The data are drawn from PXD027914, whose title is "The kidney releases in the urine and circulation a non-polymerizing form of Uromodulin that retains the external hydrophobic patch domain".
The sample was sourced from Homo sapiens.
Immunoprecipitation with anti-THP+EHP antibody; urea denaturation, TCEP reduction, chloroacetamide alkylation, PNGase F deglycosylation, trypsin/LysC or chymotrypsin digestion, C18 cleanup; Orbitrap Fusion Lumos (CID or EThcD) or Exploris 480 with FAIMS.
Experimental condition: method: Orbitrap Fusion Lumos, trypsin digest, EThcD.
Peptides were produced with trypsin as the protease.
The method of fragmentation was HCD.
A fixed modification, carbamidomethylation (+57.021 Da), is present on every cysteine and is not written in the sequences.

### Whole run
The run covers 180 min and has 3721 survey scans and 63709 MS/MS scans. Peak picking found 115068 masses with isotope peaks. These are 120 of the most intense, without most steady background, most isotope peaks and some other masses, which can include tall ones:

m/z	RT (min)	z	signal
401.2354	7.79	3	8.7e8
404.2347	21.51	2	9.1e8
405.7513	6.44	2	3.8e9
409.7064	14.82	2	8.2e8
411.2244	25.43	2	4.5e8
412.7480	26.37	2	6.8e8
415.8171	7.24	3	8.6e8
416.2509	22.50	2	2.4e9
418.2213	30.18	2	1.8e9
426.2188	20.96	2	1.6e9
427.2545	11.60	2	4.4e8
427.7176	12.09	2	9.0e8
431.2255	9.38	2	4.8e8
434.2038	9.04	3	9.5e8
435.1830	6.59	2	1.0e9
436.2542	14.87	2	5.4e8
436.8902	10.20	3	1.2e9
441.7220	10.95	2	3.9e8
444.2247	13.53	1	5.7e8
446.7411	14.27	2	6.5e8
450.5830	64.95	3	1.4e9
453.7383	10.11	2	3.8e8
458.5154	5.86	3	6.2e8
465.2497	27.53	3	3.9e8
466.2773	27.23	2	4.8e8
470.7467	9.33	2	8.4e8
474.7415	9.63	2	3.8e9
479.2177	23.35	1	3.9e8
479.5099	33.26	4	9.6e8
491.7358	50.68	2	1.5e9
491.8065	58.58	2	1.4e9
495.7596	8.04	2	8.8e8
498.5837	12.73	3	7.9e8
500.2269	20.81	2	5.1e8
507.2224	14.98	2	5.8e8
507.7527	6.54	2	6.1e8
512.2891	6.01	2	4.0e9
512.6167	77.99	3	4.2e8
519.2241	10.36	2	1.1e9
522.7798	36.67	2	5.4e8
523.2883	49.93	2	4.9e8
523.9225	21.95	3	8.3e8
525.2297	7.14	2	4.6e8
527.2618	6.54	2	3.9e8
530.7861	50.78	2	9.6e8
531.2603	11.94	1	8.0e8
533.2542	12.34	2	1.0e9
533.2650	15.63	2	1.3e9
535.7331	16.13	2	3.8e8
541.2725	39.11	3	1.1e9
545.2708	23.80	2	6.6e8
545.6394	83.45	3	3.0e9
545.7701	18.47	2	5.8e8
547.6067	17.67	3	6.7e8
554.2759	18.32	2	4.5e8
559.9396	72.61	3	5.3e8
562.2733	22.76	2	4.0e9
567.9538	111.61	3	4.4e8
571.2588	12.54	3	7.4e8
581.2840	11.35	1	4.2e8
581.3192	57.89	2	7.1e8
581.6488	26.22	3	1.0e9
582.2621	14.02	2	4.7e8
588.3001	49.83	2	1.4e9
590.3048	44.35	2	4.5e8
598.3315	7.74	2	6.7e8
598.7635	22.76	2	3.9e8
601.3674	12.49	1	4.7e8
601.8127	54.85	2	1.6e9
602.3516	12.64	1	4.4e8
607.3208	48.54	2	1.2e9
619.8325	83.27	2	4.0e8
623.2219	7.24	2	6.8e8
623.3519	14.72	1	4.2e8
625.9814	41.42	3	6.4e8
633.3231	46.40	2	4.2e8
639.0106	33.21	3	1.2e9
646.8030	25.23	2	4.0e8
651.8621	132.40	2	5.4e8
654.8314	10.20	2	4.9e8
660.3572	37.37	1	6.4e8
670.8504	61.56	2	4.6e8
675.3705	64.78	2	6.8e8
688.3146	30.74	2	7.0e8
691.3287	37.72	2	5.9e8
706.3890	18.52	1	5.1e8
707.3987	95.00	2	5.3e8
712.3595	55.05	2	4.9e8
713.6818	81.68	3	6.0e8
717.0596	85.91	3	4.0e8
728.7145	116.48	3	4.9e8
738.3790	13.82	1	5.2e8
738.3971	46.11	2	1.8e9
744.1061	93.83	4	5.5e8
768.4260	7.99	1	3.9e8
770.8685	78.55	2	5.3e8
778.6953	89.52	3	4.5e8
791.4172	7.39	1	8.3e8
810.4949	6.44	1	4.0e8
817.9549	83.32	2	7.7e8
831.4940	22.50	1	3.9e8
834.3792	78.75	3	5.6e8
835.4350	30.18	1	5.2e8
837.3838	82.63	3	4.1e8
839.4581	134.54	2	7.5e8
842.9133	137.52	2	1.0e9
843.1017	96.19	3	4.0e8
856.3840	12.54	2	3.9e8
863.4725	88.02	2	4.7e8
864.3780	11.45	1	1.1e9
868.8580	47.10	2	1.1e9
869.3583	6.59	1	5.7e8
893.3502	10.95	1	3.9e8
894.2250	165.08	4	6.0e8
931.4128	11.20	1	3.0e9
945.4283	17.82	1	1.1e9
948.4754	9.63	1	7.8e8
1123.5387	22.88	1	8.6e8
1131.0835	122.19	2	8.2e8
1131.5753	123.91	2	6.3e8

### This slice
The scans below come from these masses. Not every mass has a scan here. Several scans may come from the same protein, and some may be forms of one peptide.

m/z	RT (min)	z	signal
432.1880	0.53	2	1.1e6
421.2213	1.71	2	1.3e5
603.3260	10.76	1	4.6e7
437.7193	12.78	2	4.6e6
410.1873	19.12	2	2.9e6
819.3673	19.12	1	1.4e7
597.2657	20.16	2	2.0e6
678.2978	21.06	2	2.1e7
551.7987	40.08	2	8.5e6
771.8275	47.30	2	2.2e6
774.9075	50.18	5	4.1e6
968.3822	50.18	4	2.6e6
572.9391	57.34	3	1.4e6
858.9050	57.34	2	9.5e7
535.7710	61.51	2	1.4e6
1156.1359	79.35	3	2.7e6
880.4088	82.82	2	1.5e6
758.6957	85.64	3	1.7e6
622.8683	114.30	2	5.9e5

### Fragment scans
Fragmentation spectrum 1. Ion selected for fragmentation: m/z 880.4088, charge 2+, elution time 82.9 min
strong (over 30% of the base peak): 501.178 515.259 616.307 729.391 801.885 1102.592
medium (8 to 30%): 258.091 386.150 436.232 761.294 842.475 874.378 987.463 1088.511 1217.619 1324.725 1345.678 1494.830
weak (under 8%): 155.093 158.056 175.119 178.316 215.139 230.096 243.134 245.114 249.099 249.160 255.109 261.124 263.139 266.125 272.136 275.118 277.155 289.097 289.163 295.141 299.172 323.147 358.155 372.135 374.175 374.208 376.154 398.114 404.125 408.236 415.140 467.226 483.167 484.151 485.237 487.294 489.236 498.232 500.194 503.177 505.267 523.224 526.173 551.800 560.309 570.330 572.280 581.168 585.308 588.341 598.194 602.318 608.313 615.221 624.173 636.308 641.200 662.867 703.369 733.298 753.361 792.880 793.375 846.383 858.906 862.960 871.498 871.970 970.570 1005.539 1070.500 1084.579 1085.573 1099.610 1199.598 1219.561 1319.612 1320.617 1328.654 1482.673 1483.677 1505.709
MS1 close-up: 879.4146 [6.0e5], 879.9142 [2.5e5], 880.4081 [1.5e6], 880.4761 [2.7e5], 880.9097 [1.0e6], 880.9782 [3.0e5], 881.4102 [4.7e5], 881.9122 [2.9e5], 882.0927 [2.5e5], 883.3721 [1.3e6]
Fragment ions: 158.056 -> b1, 175.119 -> y1, 215.139 -> int LT, 230.096 -> int PC-CO, 249.160 -> int YI-CO, 255.109 -> b2, 258.091 -> int PC, 261.124 -> int PY, 272.136 -> y2-NH3, 277.155 -> int YI, 289.097 -> int CQ, 289.163 -> y2, 374.208 -> int PYI, 376.154 -> int DPY, 386.150 -> int PCQ, 398.114 -> b3-NH3, 404.125 -> int CQD, 415.140 -> b3, 487.294 -> int PYIL, 489.236 -> int DPYI, 498.232 -> y4-NH3, 501.178 -> int PCQD, 515.259 -> y4, 526.173 -> b4-NH3, 551.800 -> y9^2, 588.341 -> int PYILT, 616.307 -> y5, 641.200 -> b5-NH3, 729.391 -> y6, 753.361 -> y12^2, 761.294 -> int PCQDPY, 792.880 -> y13-H2O^2, 793.375 -> y13-NH3^2, 801.885 -> y13^2, 842.475 -> y7, 1005.539 -> y8, 1084.579 -> y9-H2O, 1085.573 -> y9-NH3, 1102.592 -> y9, 1199.598 -> y10-H2O, 1217.619 -> y10, 1328.654 -> y11-NH3, 1345.678 -> y11, 1505.709 -> y12
Matches:
- (carb)-NPCQDPYILTPENR	highly likely
Protein: EGF-containing fibulin-like extracellular matrix protein 1 (EFEMP1, Q12805)

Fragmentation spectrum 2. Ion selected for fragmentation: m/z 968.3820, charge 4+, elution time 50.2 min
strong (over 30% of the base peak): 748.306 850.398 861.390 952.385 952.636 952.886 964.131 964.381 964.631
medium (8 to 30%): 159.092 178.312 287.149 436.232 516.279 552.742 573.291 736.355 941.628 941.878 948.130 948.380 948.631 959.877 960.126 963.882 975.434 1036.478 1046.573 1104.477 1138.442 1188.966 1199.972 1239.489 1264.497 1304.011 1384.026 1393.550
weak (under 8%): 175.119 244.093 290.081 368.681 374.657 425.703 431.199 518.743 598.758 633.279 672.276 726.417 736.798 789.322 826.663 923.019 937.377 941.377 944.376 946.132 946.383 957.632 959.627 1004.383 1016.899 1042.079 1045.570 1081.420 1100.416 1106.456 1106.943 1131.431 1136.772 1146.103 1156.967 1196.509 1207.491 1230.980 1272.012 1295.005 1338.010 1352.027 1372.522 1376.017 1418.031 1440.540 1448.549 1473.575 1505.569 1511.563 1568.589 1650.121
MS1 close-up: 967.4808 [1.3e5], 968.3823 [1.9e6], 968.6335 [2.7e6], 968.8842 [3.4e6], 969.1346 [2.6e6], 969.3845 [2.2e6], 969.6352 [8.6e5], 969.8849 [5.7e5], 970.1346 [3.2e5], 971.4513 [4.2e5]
Fragment ions: 159.092 -> immonium W, 175.119 -> y1, 244.093 -> int QD, 287.149 -> y5^2, 290.081 -> int EC, 368.681 -> y6^2, 374.657 -> b6^2, 425.703 -> y7^2, 431.199 -> b7^2, 436.232 -> y4, 518.743 -> y8^2, 552.742 -> b9^2, 573.291 -> y5, 598.758 -> y9^2, 633.279 -> b5, 672.276 -> y10^2, 736.355 -> y6, 736.798 -> y11^2, 748.306 -> b6, 789.322 -> b13-H2O^2, 826.663 -> y19^3, 850.398 -> y7, 861.390 -> b7, 923.019 -> y21^3, 952.385 -> prec-CH4SO^4, 952.636 -> prec-CH4SO^4+i, 952.886 -> prec-CH4SO^4+2i, 963.882 -> prec-H2O^4, 964.131 -> prec-NH3^4, 964.381 -> prec-NH3^4+i, 964.631 -> prec-NH3^4+2i, 975.434 -> b8, 1016.899 -> y15^2, 1036.478 -> y8, 1081.420 -> y16^2, 1104.477 -> b9, 1138.442 -> y17^2, 1156.967 -> y18-CH4SO^2, 1188.966 -> y18^2, 1196.509 -> y9, 1199.972 -> b19^2, 1207.491 -> y19-CH4SO^2, 1230.980 -> y19-NH3^2, 1239.489 -> y19^2, 1264.497 -> b10, 1272.012 -> y20-CH4SO^2, 1295.005 -> y20-H2O^2, 1304.011 -> y20^2, 1338.010 -> b21^2, 1352.027 -> y21-CH4SO^2, 1384.026 -> y21^2, 1393.550 -> b11, 1418.031 -> b22^2, 1448.549 -> y22^2, 1473.575 -> y23-CH4SO^2, 1505.569 -> y23^2
Matches:
- SRTCQDINECETTNECREDEM(ox)CWNYHGGFR	almost certain
Protein: EGF-containing fibulin-like extracellular matrix protein 1 (EFEMP1, Q12805)

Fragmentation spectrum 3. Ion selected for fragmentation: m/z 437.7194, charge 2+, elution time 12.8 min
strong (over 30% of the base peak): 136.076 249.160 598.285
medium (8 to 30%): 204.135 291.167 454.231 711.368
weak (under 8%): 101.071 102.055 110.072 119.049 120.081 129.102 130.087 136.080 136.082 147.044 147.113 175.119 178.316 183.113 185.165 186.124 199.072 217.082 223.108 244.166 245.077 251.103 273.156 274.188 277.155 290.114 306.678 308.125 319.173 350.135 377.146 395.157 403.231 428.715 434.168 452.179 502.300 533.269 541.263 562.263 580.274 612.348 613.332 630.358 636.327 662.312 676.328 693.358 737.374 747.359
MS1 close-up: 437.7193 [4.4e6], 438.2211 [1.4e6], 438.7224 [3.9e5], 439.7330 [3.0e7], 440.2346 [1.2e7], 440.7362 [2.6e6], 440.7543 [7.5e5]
Fragment ions: 129.102 -> y1-H2O, 130.087 -> y1-NH3, 136.076 -> immonium Y, 147.113 -> y1, 186.124 -> y2-H2O, 204.135 -> y2, 223.108 -> int SY-CO, 249.160 -> a2, 251.103 -> int SY, 273.156 -> y3-H2O, 277.155 -> b2, 290.114 -> int GSY-H2O, 291.167 -> y3, 308.125 -> int GSY, 395.157 -> int GSYS, 428.715 -> prec-H2O^2, 454.231 -> y4, 541.263 -> y5, 580.274 -> y6-H2O, 598.285 -> y6, 693.358 -> y7-H2O, 711.368 -> y7
Matches:
- YLGSYSGK	almost certain
Protein: Immunoglobulin superfamily member 8 (IGSF8, Q969P0)

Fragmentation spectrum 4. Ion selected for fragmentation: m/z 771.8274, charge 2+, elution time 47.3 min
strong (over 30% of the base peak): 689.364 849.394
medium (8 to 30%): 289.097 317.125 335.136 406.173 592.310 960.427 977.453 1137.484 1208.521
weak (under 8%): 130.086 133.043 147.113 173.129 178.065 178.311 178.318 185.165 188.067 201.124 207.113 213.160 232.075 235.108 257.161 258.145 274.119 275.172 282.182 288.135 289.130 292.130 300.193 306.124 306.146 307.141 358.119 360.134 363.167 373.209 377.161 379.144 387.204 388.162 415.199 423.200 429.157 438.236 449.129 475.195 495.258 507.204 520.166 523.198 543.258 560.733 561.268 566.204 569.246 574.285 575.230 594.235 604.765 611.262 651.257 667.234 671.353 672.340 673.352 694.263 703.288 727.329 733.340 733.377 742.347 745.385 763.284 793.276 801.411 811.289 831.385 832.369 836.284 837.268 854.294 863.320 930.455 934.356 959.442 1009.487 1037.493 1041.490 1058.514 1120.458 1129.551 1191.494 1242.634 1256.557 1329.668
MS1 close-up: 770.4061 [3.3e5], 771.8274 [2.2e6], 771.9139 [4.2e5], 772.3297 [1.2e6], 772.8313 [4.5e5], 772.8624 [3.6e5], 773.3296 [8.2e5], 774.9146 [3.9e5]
Fragment ions: 130.086 -> y1-NH3, 133.043 -> immonium C(cam), 147.113 -> y1, 188.067 -> b2, 207.113 -> int SF-CO, 232.075 -> int AC, 235.108 -> int SF, 257.161 -> y2-H2O, 258.145 -> y2-NH3, 275.172 -> y2, 288.135 -> int SFA-H2O, 289.097 -> int CQ, 292.130 -> int YQ, 306.146 -> int SFA, 307.141 -> a3, 317.125 -> b3-H2O, 335.136 -> b3, 360.134 -> int ACQ, 379.144 -> int FAC, 388.162 -> b4-H2O, 406.173 -> b4, 415.199 -> int PPGY, 438.236 -> y3, 449.129 -> int CQC, 495.258 -> y4, 507.204 -> int FACQ, 520.166 -> int ACQC, 543.258 -> int PPGYQ, 560.733 -> y9-NH3^2, 566.204 -> b5, 569.246 -> y9^2, 592.310 -> y5, 604.765 -> y10^2, 672.340 -> y6-NH3, 689.364 -> y6, 694.263 -> b6, 832.369 -> y7-NH3, 836.284 -> b7-H2O, 837.268 -> b7-NH3, 849.394 -> y7, 854.294 -> b7, 960.427 -> y8-NH3, 977.453 -> y8, 1120.458 -> y9-NH3, 1137.484 -> y9, 1191.494 -> y10-NH3, 1208.521 -> y10
Matches:
- (carb)-GSFACQCPPGYQK	highly likely
Protein: EGF-containing fibulin-like extracellular matrix protein 1 (EFEMP1, Q12805)

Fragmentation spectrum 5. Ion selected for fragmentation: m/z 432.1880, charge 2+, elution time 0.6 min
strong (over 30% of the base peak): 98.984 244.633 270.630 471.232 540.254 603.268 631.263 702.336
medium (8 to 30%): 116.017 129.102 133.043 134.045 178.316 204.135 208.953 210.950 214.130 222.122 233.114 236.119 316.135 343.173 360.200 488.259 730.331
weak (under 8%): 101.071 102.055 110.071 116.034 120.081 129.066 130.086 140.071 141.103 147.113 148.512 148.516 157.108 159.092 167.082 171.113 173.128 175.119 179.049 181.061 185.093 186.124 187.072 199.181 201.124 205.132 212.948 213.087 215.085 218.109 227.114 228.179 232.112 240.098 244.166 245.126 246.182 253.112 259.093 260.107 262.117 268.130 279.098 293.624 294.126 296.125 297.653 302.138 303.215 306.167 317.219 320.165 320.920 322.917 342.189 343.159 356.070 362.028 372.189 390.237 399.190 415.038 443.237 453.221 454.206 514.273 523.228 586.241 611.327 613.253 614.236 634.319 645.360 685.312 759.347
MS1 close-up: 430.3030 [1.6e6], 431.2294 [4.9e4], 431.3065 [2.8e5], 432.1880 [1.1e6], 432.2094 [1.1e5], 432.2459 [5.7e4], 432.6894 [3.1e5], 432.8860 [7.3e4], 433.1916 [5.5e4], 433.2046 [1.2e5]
Fragment ions: 101.071 -> immonium Q, 102.055 -> immonium E, 116.034 -> y1-H2O, 133.043 -> immonium C(cam), 134.045 -> y1, 214.130 -> b2, 227.114 -> b4-H2O^2, 233.114 -> y2, 236.119 -> b4^2, 316.135 -> b5^2, 343.173 -> b3, 443.237 -> a4, 453.221 -> b4-H2O, 454.206 -> b4-NH3, 471.232 -> b4, 603.268 -> a5, 613.253 -> b5-H2O, 614.236 -> b5-NH3, 631.263 -> b5, 702.336 -> a6, 730.331 -> b6
Matches:
- RGEQCVD	highly likely
Protein: EGF-containing fibulin-like extracellular matrix protein 1 (EFEMP1, Q12805)

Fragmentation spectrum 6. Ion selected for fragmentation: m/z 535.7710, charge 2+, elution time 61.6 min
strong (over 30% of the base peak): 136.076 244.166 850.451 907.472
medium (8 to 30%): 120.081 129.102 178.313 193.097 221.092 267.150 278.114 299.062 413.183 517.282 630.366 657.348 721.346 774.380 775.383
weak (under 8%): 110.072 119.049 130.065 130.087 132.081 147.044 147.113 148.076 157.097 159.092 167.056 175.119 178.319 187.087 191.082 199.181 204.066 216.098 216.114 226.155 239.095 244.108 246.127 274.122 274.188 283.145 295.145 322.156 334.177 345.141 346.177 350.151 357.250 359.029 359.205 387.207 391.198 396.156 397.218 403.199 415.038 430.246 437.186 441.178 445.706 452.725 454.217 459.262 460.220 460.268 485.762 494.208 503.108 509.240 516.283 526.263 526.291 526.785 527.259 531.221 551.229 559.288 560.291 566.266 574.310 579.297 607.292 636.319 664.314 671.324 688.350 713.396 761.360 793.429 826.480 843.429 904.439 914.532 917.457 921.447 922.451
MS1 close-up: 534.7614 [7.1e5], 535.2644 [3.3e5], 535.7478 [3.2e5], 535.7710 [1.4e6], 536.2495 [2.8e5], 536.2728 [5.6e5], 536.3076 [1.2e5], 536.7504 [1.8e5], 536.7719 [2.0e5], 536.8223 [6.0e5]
Fragment ions: 129.102 -> y1-H2O, 130.087 -> y1-NH3, 136.076 -> immonium Y, 147.113 -> y1, 193.097 -> a2, 221.092 -> b2, 226.155 -> y2-H2O, 244.166 -> y2, 246.127 -> int LC-CO, 274.122 -> int LC, 278.114 -> b3, 334.177 -> int GYL, 357.250 -> y3, 387.207 -> int LCL, 391.198 -> int GGYL, 397.218 -> y6^2, 413.183 -> a4, 437.186 -> int YLC, 441.178 -> b4, 494.208 -> int GYLC, 517.282 -> y4, 527.259 -> prec-NH3^2, 630.366 -> y5, 793.429 -> y6, 850.451 -> y7, 907.472 -> y8
Matches:
- YGGYLCLPK	almost certain
Protein: EGF-containing fibulin-like extracellular matrix protein 1 (EFEMP1, Q12805)

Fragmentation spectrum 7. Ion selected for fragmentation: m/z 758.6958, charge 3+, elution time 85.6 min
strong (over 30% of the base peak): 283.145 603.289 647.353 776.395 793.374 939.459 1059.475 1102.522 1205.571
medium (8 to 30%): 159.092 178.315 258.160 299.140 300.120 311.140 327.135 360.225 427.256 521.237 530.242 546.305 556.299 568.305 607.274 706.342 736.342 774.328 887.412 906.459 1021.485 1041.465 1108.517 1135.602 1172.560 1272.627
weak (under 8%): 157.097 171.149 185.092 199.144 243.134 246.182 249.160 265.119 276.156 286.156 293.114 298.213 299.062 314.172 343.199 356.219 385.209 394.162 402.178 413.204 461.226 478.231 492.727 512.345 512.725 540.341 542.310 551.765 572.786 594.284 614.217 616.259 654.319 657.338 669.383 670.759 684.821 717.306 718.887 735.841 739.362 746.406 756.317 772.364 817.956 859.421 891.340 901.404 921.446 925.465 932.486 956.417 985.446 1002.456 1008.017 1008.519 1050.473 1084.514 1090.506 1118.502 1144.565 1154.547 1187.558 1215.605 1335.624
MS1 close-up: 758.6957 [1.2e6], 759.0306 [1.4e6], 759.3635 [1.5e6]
Fragment ions: 159.092 -> immonium W, 246.182 -> y2, 258.160 -> a2, 265.119 -> int YE-CO, 286.156 -> b2, 293.114 -> int YE, 299.140 -> int YY-CO, 327.135 -> int YY, 343.199 -> y3-NH3, 360.225 -> y3, 394.162 -> int YET, 402.178 -> int TWN, 461.226 -> y7-H2O^2, 492.727 -> b8-H2O^2, 521.237 -> b9-H2O^2, 530.242 -> b9^2, 542.310 -> b4, 546.305 -> y4, 551.765 -> y8^2, 647.353 -> y5, 657.338 -> b5, 772.364 -> b6, 776.395 -> y6, 901.404 -> b7, 921.446 -> y7-H2O, 939.459 -> y7, 1002.456 -> b8, 1041.465 -> b9-H2O, 1059.475 -> b9, 1084.514 -> y8-H2O, 1102.522 -> y8, 1144.565 -> a10, 1154.547 -> b10-H2O, 1172.560 -> b10, 1215.605 -> y9, 1272.627 -> y10, 1335.624 -> b11
Matches:
- WVKQDN(deam)ETGIYYETWNVK	almost certain
Protein: Bis(monoacylglycero)phosphate synthase CLN5 (CLN5, O75503)

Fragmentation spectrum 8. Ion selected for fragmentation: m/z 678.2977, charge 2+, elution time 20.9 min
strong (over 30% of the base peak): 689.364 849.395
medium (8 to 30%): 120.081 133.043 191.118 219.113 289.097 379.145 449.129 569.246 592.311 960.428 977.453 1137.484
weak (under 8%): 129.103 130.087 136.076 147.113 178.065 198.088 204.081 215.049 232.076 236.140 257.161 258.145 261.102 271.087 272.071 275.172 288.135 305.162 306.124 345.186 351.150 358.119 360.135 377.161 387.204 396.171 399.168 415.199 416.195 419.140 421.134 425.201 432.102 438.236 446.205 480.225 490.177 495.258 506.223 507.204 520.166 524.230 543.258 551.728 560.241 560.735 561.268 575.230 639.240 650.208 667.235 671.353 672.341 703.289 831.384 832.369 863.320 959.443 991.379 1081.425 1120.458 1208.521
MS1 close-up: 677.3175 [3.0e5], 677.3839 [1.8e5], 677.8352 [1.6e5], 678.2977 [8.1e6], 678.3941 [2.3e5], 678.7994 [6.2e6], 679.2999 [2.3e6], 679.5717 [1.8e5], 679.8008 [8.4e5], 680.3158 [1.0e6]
Relative to scan 4, the neutral mass is about 187.06 Da lighter. Shared peaks include that scan's y4, y5, y6, y7, y8, y9, y9^2 and y10. Moved by the same mass: scan 4's b4 to 219.113 (b2 here), b5 to 379.145 (b3 here), b6 to 507.204 (b4 here), b7 to 667.235 (b5 here).
Fragment ions: 120.081 -> immonium F, 129.103 -> y1-H2O, 130.087 -> y1-NH3, 133.043 -> immonium C(cam), 136.076 -> immonium Y, 147.113 -> y1, 191.118 -> a2, 204.081 -> int AC-CO, 219.113 -> b2, 232.076 -> int AC, 257.161 -> y2-H2O, 258.145 -> y2-NH3, 261.102 -> int CQ-CO, 275.172 -> y2, 289.097 -> int CQ, 345.186 -> y6^2, 351.150 -> a3, 360.135 -> int ACQ, 379.145 -> b3, 415.199 -> int PPGY, 425.201 -> y7^2, 438.236 -> y3, 446.205 -> int PGYQ, 449.129 -> int CQC, 490.177 -> b4-NH3, 495.258 -> y4, 507.204 -> b4, 520.166 -> int ACQC, 543.258 -> int PPGYQ, 560.735 -> y9-NH3^2, 569.246 -> y9^2, 592.311 -> y5, 639.240 -> a5, 650.208 -> b5-NH3, 667.235 -> b5, 672.341 -> y6-NH3, 689.364 -> y6, 832.369 -> y7-NH3, 849.395 -> y7, 960.428 -> y8-NH3, 977.453 -> y8, 1081.425 -> b9, 1120.458 -> y9-NH3, 1137.484 -> y9, 1208.521 -> y10
Matches:
- FACQCPPGYQK	almost certain
Protein: EGF-containing fibulin-like extracellular matrix protein 1 (EFEMP1, Q12805)

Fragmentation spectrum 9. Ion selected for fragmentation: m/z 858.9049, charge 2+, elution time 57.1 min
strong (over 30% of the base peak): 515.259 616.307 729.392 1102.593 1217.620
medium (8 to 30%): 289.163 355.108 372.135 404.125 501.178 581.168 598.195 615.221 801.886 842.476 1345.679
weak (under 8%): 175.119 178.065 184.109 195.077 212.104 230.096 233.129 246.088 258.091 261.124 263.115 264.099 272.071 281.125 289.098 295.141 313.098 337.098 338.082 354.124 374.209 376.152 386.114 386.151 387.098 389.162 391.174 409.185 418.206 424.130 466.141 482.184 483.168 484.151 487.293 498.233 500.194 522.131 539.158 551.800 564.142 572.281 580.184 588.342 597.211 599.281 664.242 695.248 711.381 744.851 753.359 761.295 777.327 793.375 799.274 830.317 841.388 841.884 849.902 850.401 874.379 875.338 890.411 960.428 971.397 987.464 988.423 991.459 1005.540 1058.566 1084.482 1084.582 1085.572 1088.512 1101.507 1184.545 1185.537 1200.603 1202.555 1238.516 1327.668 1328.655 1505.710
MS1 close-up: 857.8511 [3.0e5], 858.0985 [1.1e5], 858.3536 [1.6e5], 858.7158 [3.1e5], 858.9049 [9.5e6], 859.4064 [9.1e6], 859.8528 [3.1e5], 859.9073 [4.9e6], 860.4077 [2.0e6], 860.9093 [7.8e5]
Against scan 1, this peptide measures about 43.01 Da lighter. Shared peaks include that scan's y8, y9, y9^2, y10, y11, y12, y12^2 and y13^2. Moved by the same mass: scan 1's b2 to 212.104, b3 to 372.135.
Fragment ions: 175.119 -> y1, 184.109 -> a2, 195.077 -> b2-NH3, 212.104 -> b2, 230.096 -> int PC-CO, 233.129 -> int PY-CO, 258.091 -> int PC, 261.124 -> int PY, 289.098 -> int CQ, 289.163 -> y2, 354.124 -> b3-H2O, 355.108 -> b3-NH3, 372.135 -> b3, 374.209 -> int PYI, 376.152 -> int DPY, 386.151 -> int PCQ, 404.125 -> int CQD, 418.206 -> y3, 482.184 -> b4-H2O, 483.168 -> b4-NH3, 487.293 -> int PYIL, 498.233 -> y4-NH3, 500.194 -> b4, 501.178 -> int PCQD, 515.259 -> y4, 551.800 -> y9^2, 588.342 -> int PYILT, 597.211 -> b5-H2O, 598.195 -> b5-NH3, 599.281 -> y5-NH3, 615.221 -> b5, 616.307 -> y5, 695.248 -> b6-NH3, 711.381 -> y6-H2O, 729.392 -> y6, 744.851 -> y12-NH3^2, 753.359 -> y12^2, 761.295 -> int PCQDPY, 793.375 -> y13-NH3^2, 801.886 -> y13^2, 842.476 -> y7, 849.902 -> prec-H2O^2, 850.401 -> prec-NH3^2, 875.338 -> b7, 960.428 -> a8, 971.397 -> b8-NH3, 988.423 -> b8, 1005.540 -> y8, 1084.482 -> b9-NH3, 1084.582 -> y9-H2O, 1085.572 -> y9-NH3, 1101.507 -> b9, 1102.593 -> y9, 1184.545 -> b10-H2O, 1185.537 -> b10-NH3, 1200.603 -> y10-NH3, 1202.555 -> b10, 1217.620 -> y10, 1327.668 -> y11-H2O, 1328.655 -> y11-NH3, 1345.679 -> y11, 1505.710 -> y12
Matches:
- NPCQDPYILTPENR	almost certain
Protein: EGF-containing fibulin-like extracellular matrix protein 1 (EFEMP1, Q12805)

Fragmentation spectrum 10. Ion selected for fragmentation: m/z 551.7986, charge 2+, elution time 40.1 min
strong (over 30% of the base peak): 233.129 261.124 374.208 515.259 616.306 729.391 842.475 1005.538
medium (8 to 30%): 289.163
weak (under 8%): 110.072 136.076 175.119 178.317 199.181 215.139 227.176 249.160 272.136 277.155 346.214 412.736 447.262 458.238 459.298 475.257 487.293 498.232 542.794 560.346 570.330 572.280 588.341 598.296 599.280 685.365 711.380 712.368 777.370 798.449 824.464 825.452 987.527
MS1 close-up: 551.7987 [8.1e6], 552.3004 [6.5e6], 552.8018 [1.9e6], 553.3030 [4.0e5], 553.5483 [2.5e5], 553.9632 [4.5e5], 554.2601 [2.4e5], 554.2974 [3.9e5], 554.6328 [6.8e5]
Against scan 9, the neutral mass is about 614.21 Da lighter. The peaks in common include that scan's y1, y2, y4, y5, y6, y7 and y8. Shifted by that mass: that scan's b7 to 261.124 (b2 here), b8 to 374.208 (b3 here), b9 to 487.293 (b4 here), b10 to 588.341 (b5 here).
Fragment ions: 136.076 -> immonium Y, 175.119 -> y1, 199.181 -> int IL-CO, 215.139 -> int LT, 227.176 -> int IL, 233.129 -> a2, 249.160 -> int YI-CO, 261.124 -> b2, 272.136 -> y2-NH3, 277.155 -> int YI, 289.163 -> y2, 346.214 -> a3, 374.208 -> b3, 412.736 -> y7-H2O^2, 459.298 -> a4, 487.293 -> b4, 498.232 -> y4-NH3, 515.259 -> y4, 542.794 -> prec-H2O^2, 560.346 -> a5, 570.330 -> b5-H2O, 588.341 -> b5, 598.296 -> y5-H2O, 599.280 -> y5-NH3, 616.306 -> y5, 711.380 -> y6-H2O, 712.368 -> y6-NH3, 729.391 -> y6, 824.464 -> y7-H2O, 825.452 -> y7-NH3, 842.475 -> y7, 987.527 -> y8-H2O, 1005.538 -> y8
Matches:
- PYILTPENR	almost certain
Protein: EGF-containing fibulin-like extracellular matrix protein 1 (EFEMP1, Q12805)

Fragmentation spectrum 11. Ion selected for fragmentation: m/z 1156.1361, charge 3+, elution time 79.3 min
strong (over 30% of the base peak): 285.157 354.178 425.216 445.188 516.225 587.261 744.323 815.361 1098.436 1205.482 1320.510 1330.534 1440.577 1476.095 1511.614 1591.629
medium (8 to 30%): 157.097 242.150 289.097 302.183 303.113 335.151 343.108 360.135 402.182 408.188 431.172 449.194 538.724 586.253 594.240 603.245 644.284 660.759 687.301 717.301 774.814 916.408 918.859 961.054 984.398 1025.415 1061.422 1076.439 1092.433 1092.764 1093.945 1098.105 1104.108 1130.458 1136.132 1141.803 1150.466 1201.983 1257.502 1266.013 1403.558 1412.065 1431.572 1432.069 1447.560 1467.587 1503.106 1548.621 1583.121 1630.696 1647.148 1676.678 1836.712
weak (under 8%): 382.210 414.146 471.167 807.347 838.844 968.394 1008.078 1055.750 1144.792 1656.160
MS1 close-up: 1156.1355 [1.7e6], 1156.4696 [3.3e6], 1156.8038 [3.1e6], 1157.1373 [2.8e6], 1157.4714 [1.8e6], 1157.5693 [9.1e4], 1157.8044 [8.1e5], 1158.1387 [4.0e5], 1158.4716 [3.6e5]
Fragment ions: 157.097 -> b1, 285.157 -> b2, 289.097 -> int QC, 303.113 -> int CAA, 335.151 -> y2, 360.135 -> int QCA, 408.188 -> y7^2, 431.172 -> int QCAA, 445.188 -> b3, 449.194 -> y3, 516.225 -> b4, 538.724 -> y9^2, 586.253 -> y4, 587.261 -> b5, 594.240 -> y10-H2O^2, 603.245 -> y10^2, 644.284 -> b6, 660.759 -> y11^2, 687.301 -> y5, 717.301 -> y12^2, 744.323 -> y6, 774.814 -> y13^2, 807.347 -> b7, 815.361 -> y7, 838.844 -> y14^2, 916.408 -> y8, 918.859 -> y15^2, 968.394 -> y16^2, 1008.078 -> y26^3, 1025.415 -> y17^2, 1061.422 -> y27^3, 1076.439 -> y9, 1093.945 -> y18^2, 1104.108 -> y28^3, 1150.466 -> prec-NH3^3, 1201.983 -> y20^2, 1205.482 -> y10, 1257.502 -> y21-NH3^2, 1266.013 -> y21^2, 1320.510 -> y11, 1330.534 -> y22^2, 1403.558 -> y23-NH3^2, 1412.065 -> y23^2, 1431.572 -> y24-H2O^2, 1432.069 -> b25-H2O^2, 1440.577 -> y24^2, 1467.587 -> y25-NH3^2, 1476.095 -> y25^2, 1503.106 -> y26-NH3^2, 1511.614 -> y26^2, 1548.621 -> y13, 1583.121 -> y27-NH3^2, 1591.629 -> y27^2, 1630.696 -> b14, 1647.148 -> y28-NH3^2, 1676.678 -> y14, 1836.712 -> y15
Matches:
- (carb)-IQCAAGYEQSEHNVCQDIDECTAGTHNCR	highly likely
Protein: EGF-containing fibulin-like extracellular matrix protein 1 (EFEMP1, Q12805)

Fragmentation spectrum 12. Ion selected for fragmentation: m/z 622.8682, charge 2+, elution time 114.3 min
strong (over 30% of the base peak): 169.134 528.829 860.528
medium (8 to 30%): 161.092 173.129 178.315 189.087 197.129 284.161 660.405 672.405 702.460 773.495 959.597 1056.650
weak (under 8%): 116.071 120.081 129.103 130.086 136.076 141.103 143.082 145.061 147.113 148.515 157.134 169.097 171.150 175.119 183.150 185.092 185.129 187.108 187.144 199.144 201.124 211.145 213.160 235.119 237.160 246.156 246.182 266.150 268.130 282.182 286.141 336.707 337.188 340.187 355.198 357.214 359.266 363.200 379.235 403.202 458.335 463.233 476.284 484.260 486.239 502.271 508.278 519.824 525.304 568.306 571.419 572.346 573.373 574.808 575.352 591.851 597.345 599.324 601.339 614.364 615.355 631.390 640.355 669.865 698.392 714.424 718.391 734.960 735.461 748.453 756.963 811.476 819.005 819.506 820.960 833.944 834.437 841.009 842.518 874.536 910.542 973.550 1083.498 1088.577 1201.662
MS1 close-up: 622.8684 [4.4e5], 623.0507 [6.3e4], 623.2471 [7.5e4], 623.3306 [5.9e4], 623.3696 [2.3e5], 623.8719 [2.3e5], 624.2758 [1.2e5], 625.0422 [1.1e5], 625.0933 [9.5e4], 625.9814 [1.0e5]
Fragment ions: 129.103 -> y1-H2O, 130.086 -> y1-NH3, 147.113 -> y1, 161.092 -> a2, 169.097 -> int VS-H2O, 169.134 -> int PV-CO, 185.092 -> int SP, 187.108 -> int VS, 189.087 -> b2, 197.129 -> int PV, 213.160 -> int LV, 246.182 -> y2, 266.150 -> int SPV-H2O, 268.130 -> b3-H2O, 284.161 -> int SPV, 286.141 -> b3, 355.198 -> int PVSA, 359.266 -> y3, 403.202 -> int SAML, 458.335 -> y4, 486.239 -> int PVSAM, 519.824 -> y10-H2O^2, 528.829 -> y10^2, 571.419 -> y5, 572.346 -> y11^2, 599.324 -> int PVSAML, 702.460 -> y6, 773.495 -> y7, 842.518 -> y8-H2O, 860.528 -> y8, 959.597 -> y9, 1056.650 -> y10
Matches:
- TSPVSAMLVLVK	almost certain
Protein: EGF-containing fibulin-like extracellular matrix protein 1 (EFEMP1, Q12805)

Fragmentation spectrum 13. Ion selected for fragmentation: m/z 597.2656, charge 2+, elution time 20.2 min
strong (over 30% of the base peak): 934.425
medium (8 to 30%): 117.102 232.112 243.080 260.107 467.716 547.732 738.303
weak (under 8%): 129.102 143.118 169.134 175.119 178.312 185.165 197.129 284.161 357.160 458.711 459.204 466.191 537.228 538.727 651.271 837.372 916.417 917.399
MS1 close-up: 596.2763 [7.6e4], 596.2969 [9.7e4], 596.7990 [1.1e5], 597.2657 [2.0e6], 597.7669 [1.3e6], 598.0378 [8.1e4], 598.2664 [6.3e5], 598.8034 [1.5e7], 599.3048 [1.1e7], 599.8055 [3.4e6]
Fragment ions: 169.134 -> int PV-CO, 175.119 -> y1, 197.129 -> int PV, 232.112 -> a2, 260.107 -> b2, 284.161 -> int PVS, 357.160 -> b3, 458.711 -> y8-H2O^2, 459.204 -> y8-NH3^2, 466.191 -> y3, 467.716 -> y8^2, 537.228 -> y4, 538.727 -> y9-H2O^2, 547.732 -> y9^2, 651.271 -> y5, 738.303 -> y6, 837.372 -> y7, 916.417 -> y8-H2O, 917.399 -> y8-NH3, 934.425 -> y8
Matches:
- VCPVSNAMCR	almost certain
Protein: EGF-containing fibulin-like extracellular matrix protein 1 (EFEMP1, Q12805)

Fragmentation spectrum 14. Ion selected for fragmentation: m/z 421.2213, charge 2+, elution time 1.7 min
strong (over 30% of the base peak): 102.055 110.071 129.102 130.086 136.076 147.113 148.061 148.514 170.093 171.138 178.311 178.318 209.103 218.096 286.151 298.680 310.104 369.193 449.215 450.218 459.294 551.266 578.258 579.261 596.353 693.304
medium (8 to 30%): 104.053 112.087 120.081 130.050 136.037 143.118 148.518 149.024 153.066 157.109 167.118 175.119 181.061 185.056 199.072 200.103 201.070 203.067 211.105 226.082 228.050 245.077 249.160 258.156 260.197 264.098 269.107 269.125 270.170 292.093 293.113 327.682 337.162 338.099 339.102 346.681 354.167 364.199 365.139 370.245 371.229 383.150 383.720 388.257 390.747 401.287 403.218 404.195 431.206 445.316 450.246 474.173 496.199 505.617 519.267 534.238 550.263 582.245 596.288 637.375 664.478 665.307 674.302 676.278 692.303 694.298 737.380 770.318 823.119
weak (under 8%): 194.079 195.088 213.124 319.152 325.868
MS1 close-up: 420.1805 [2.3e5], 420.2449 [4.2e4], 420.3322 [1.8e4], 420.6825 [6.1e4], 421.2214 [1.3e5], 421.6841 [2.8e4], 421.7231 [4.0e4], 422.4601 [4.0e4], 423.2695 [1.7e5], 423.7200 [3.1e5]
Fragment ions: 104.053 -> immonium M, 110.071 -> immonium H, 129.102 -> y1-H2O, 130.086 -> y1-NH3, 147.113 -> y1, 218.096 -> a2, 260.197 -> y2, 298.680 -> y5^2, 364.199 -> y6^2, 365.139 -> b3-H2O, 370.245 -> y3-H2O, 371.229 -> y3-NH3, 383.150 -> b3, 388.257 -> y3, 459.294 -> y4, 582.245 -> b5, 596.353 -> y5
Matches:
- NMHAQIK	almost certain
Protein: Growth/differentiation factor 15 (GDF15, Q99988)

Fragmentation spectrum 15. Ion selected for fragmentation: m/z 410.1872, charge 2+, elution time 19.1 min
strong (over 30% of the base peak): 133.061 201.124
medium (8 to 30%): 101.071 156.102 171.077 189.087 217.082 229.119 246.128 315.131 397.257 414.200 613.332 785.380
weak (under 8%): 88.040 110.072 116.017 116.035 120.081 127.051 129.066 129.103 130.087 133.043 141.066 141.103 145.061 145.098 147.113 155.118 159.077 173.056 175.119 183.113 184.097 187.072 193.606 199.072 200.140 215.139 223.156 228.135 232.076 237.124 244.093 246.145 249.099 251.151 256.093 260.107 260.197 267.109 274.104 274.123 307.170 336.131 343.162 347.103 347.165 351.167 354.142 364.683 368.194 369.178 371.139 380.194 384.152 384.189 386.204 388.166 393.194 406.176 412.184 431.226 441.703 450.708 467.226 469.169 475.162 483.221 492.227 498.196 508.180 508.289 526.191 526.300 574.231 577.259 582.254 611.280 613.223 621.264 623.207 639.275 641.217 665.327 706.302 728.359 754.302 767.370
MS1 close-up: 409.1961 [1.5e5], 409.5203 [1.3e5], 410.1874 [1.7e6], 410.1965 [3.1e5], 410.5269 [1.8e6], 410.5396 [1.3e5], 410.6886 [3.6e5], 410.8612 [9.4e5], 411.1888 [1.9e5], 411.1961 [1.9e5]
Fragment ions: 88.040 -> immonium D, 101.071 -> immonium Q, 116.035 -> y1-NH3, 133.043 -> immonium C(cam), 133.061 -> y1, 159.077 -> a2, 187.072 -> b2, 228.135 -> y2-H2O, 229.119 -> y2-NH3, 246.145 -> y2, 315.131 -> b3, 386.204 -> a4, 388.166 -> y3-H2O, 406.176 -> y3, 414.200 -> b4, 574.231 -> b5
Matches:
- ADQVCIN	highly likely
Protein: EGF-containing fibulin-like extracellular matrix protein 1 (EFEMP1, Q12805)

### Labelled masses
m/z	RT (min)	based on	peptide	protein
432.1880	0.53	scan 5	RGEQCVD	EFEMP1
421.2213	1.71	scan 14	NMHAQIK	GDF15
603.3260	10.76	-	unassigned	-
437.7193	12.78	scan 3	YLGSYSGK	IGSF8
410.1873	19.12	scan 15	ADQVCIN	EFEMP1
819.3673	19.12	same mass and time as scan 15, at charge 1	ADQVCIN	EFEMP1
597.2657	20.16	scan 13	VCPVSNAMCR	EFEMP1
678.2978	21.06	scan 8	FACQCPPGYQK	EFEMP1
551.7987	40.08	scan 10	PYILTPENR	EFEMP1
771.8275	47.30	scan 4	(carb)-GSFACQCPPGYQK	EFEMP1
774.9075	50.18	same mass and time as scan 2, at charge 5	SRTCQDINECETTNECREDEM(ox)CWNYHGGFR	EFEMP1
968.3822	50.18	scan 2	SRTCQDINECETTNECREDEM(ox)CWNYHGGFR	EFEMP1
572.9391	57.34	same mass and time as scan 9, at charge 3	NPCQDPYILTPENR	EFEMP1
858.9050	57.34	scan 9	NPCQDPYILTPENR	EFEMP1
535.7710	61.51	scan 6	YGGYLCLPK	EFEMP1
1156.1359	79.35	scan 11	(carb)-IQCAAGYEQSEHNVCQDIDECTAGTHNCR	EFEMP1
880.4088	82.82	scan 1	(carb)-NPCQDPYILTPENR	EFEMP1
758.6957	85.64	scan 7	WVKQDN(deam)ETGIYYETWNVK	CLN5
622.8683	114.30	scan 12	TSPVSAMLVLVK	EFEMP1

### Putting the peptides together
- Scans 1, 2, 4, 5, 6, 8, 9, 10, 11, 12, 13 and 15: 11 peptides of EGF-containing fibulin-like extracellular matrix protein 1 (EFEMP1, Q12805). These scans cover residues 65-73, 157-192, 195-214, 329-358, 363-376, 378-387 and 442-453 of its 493 residues.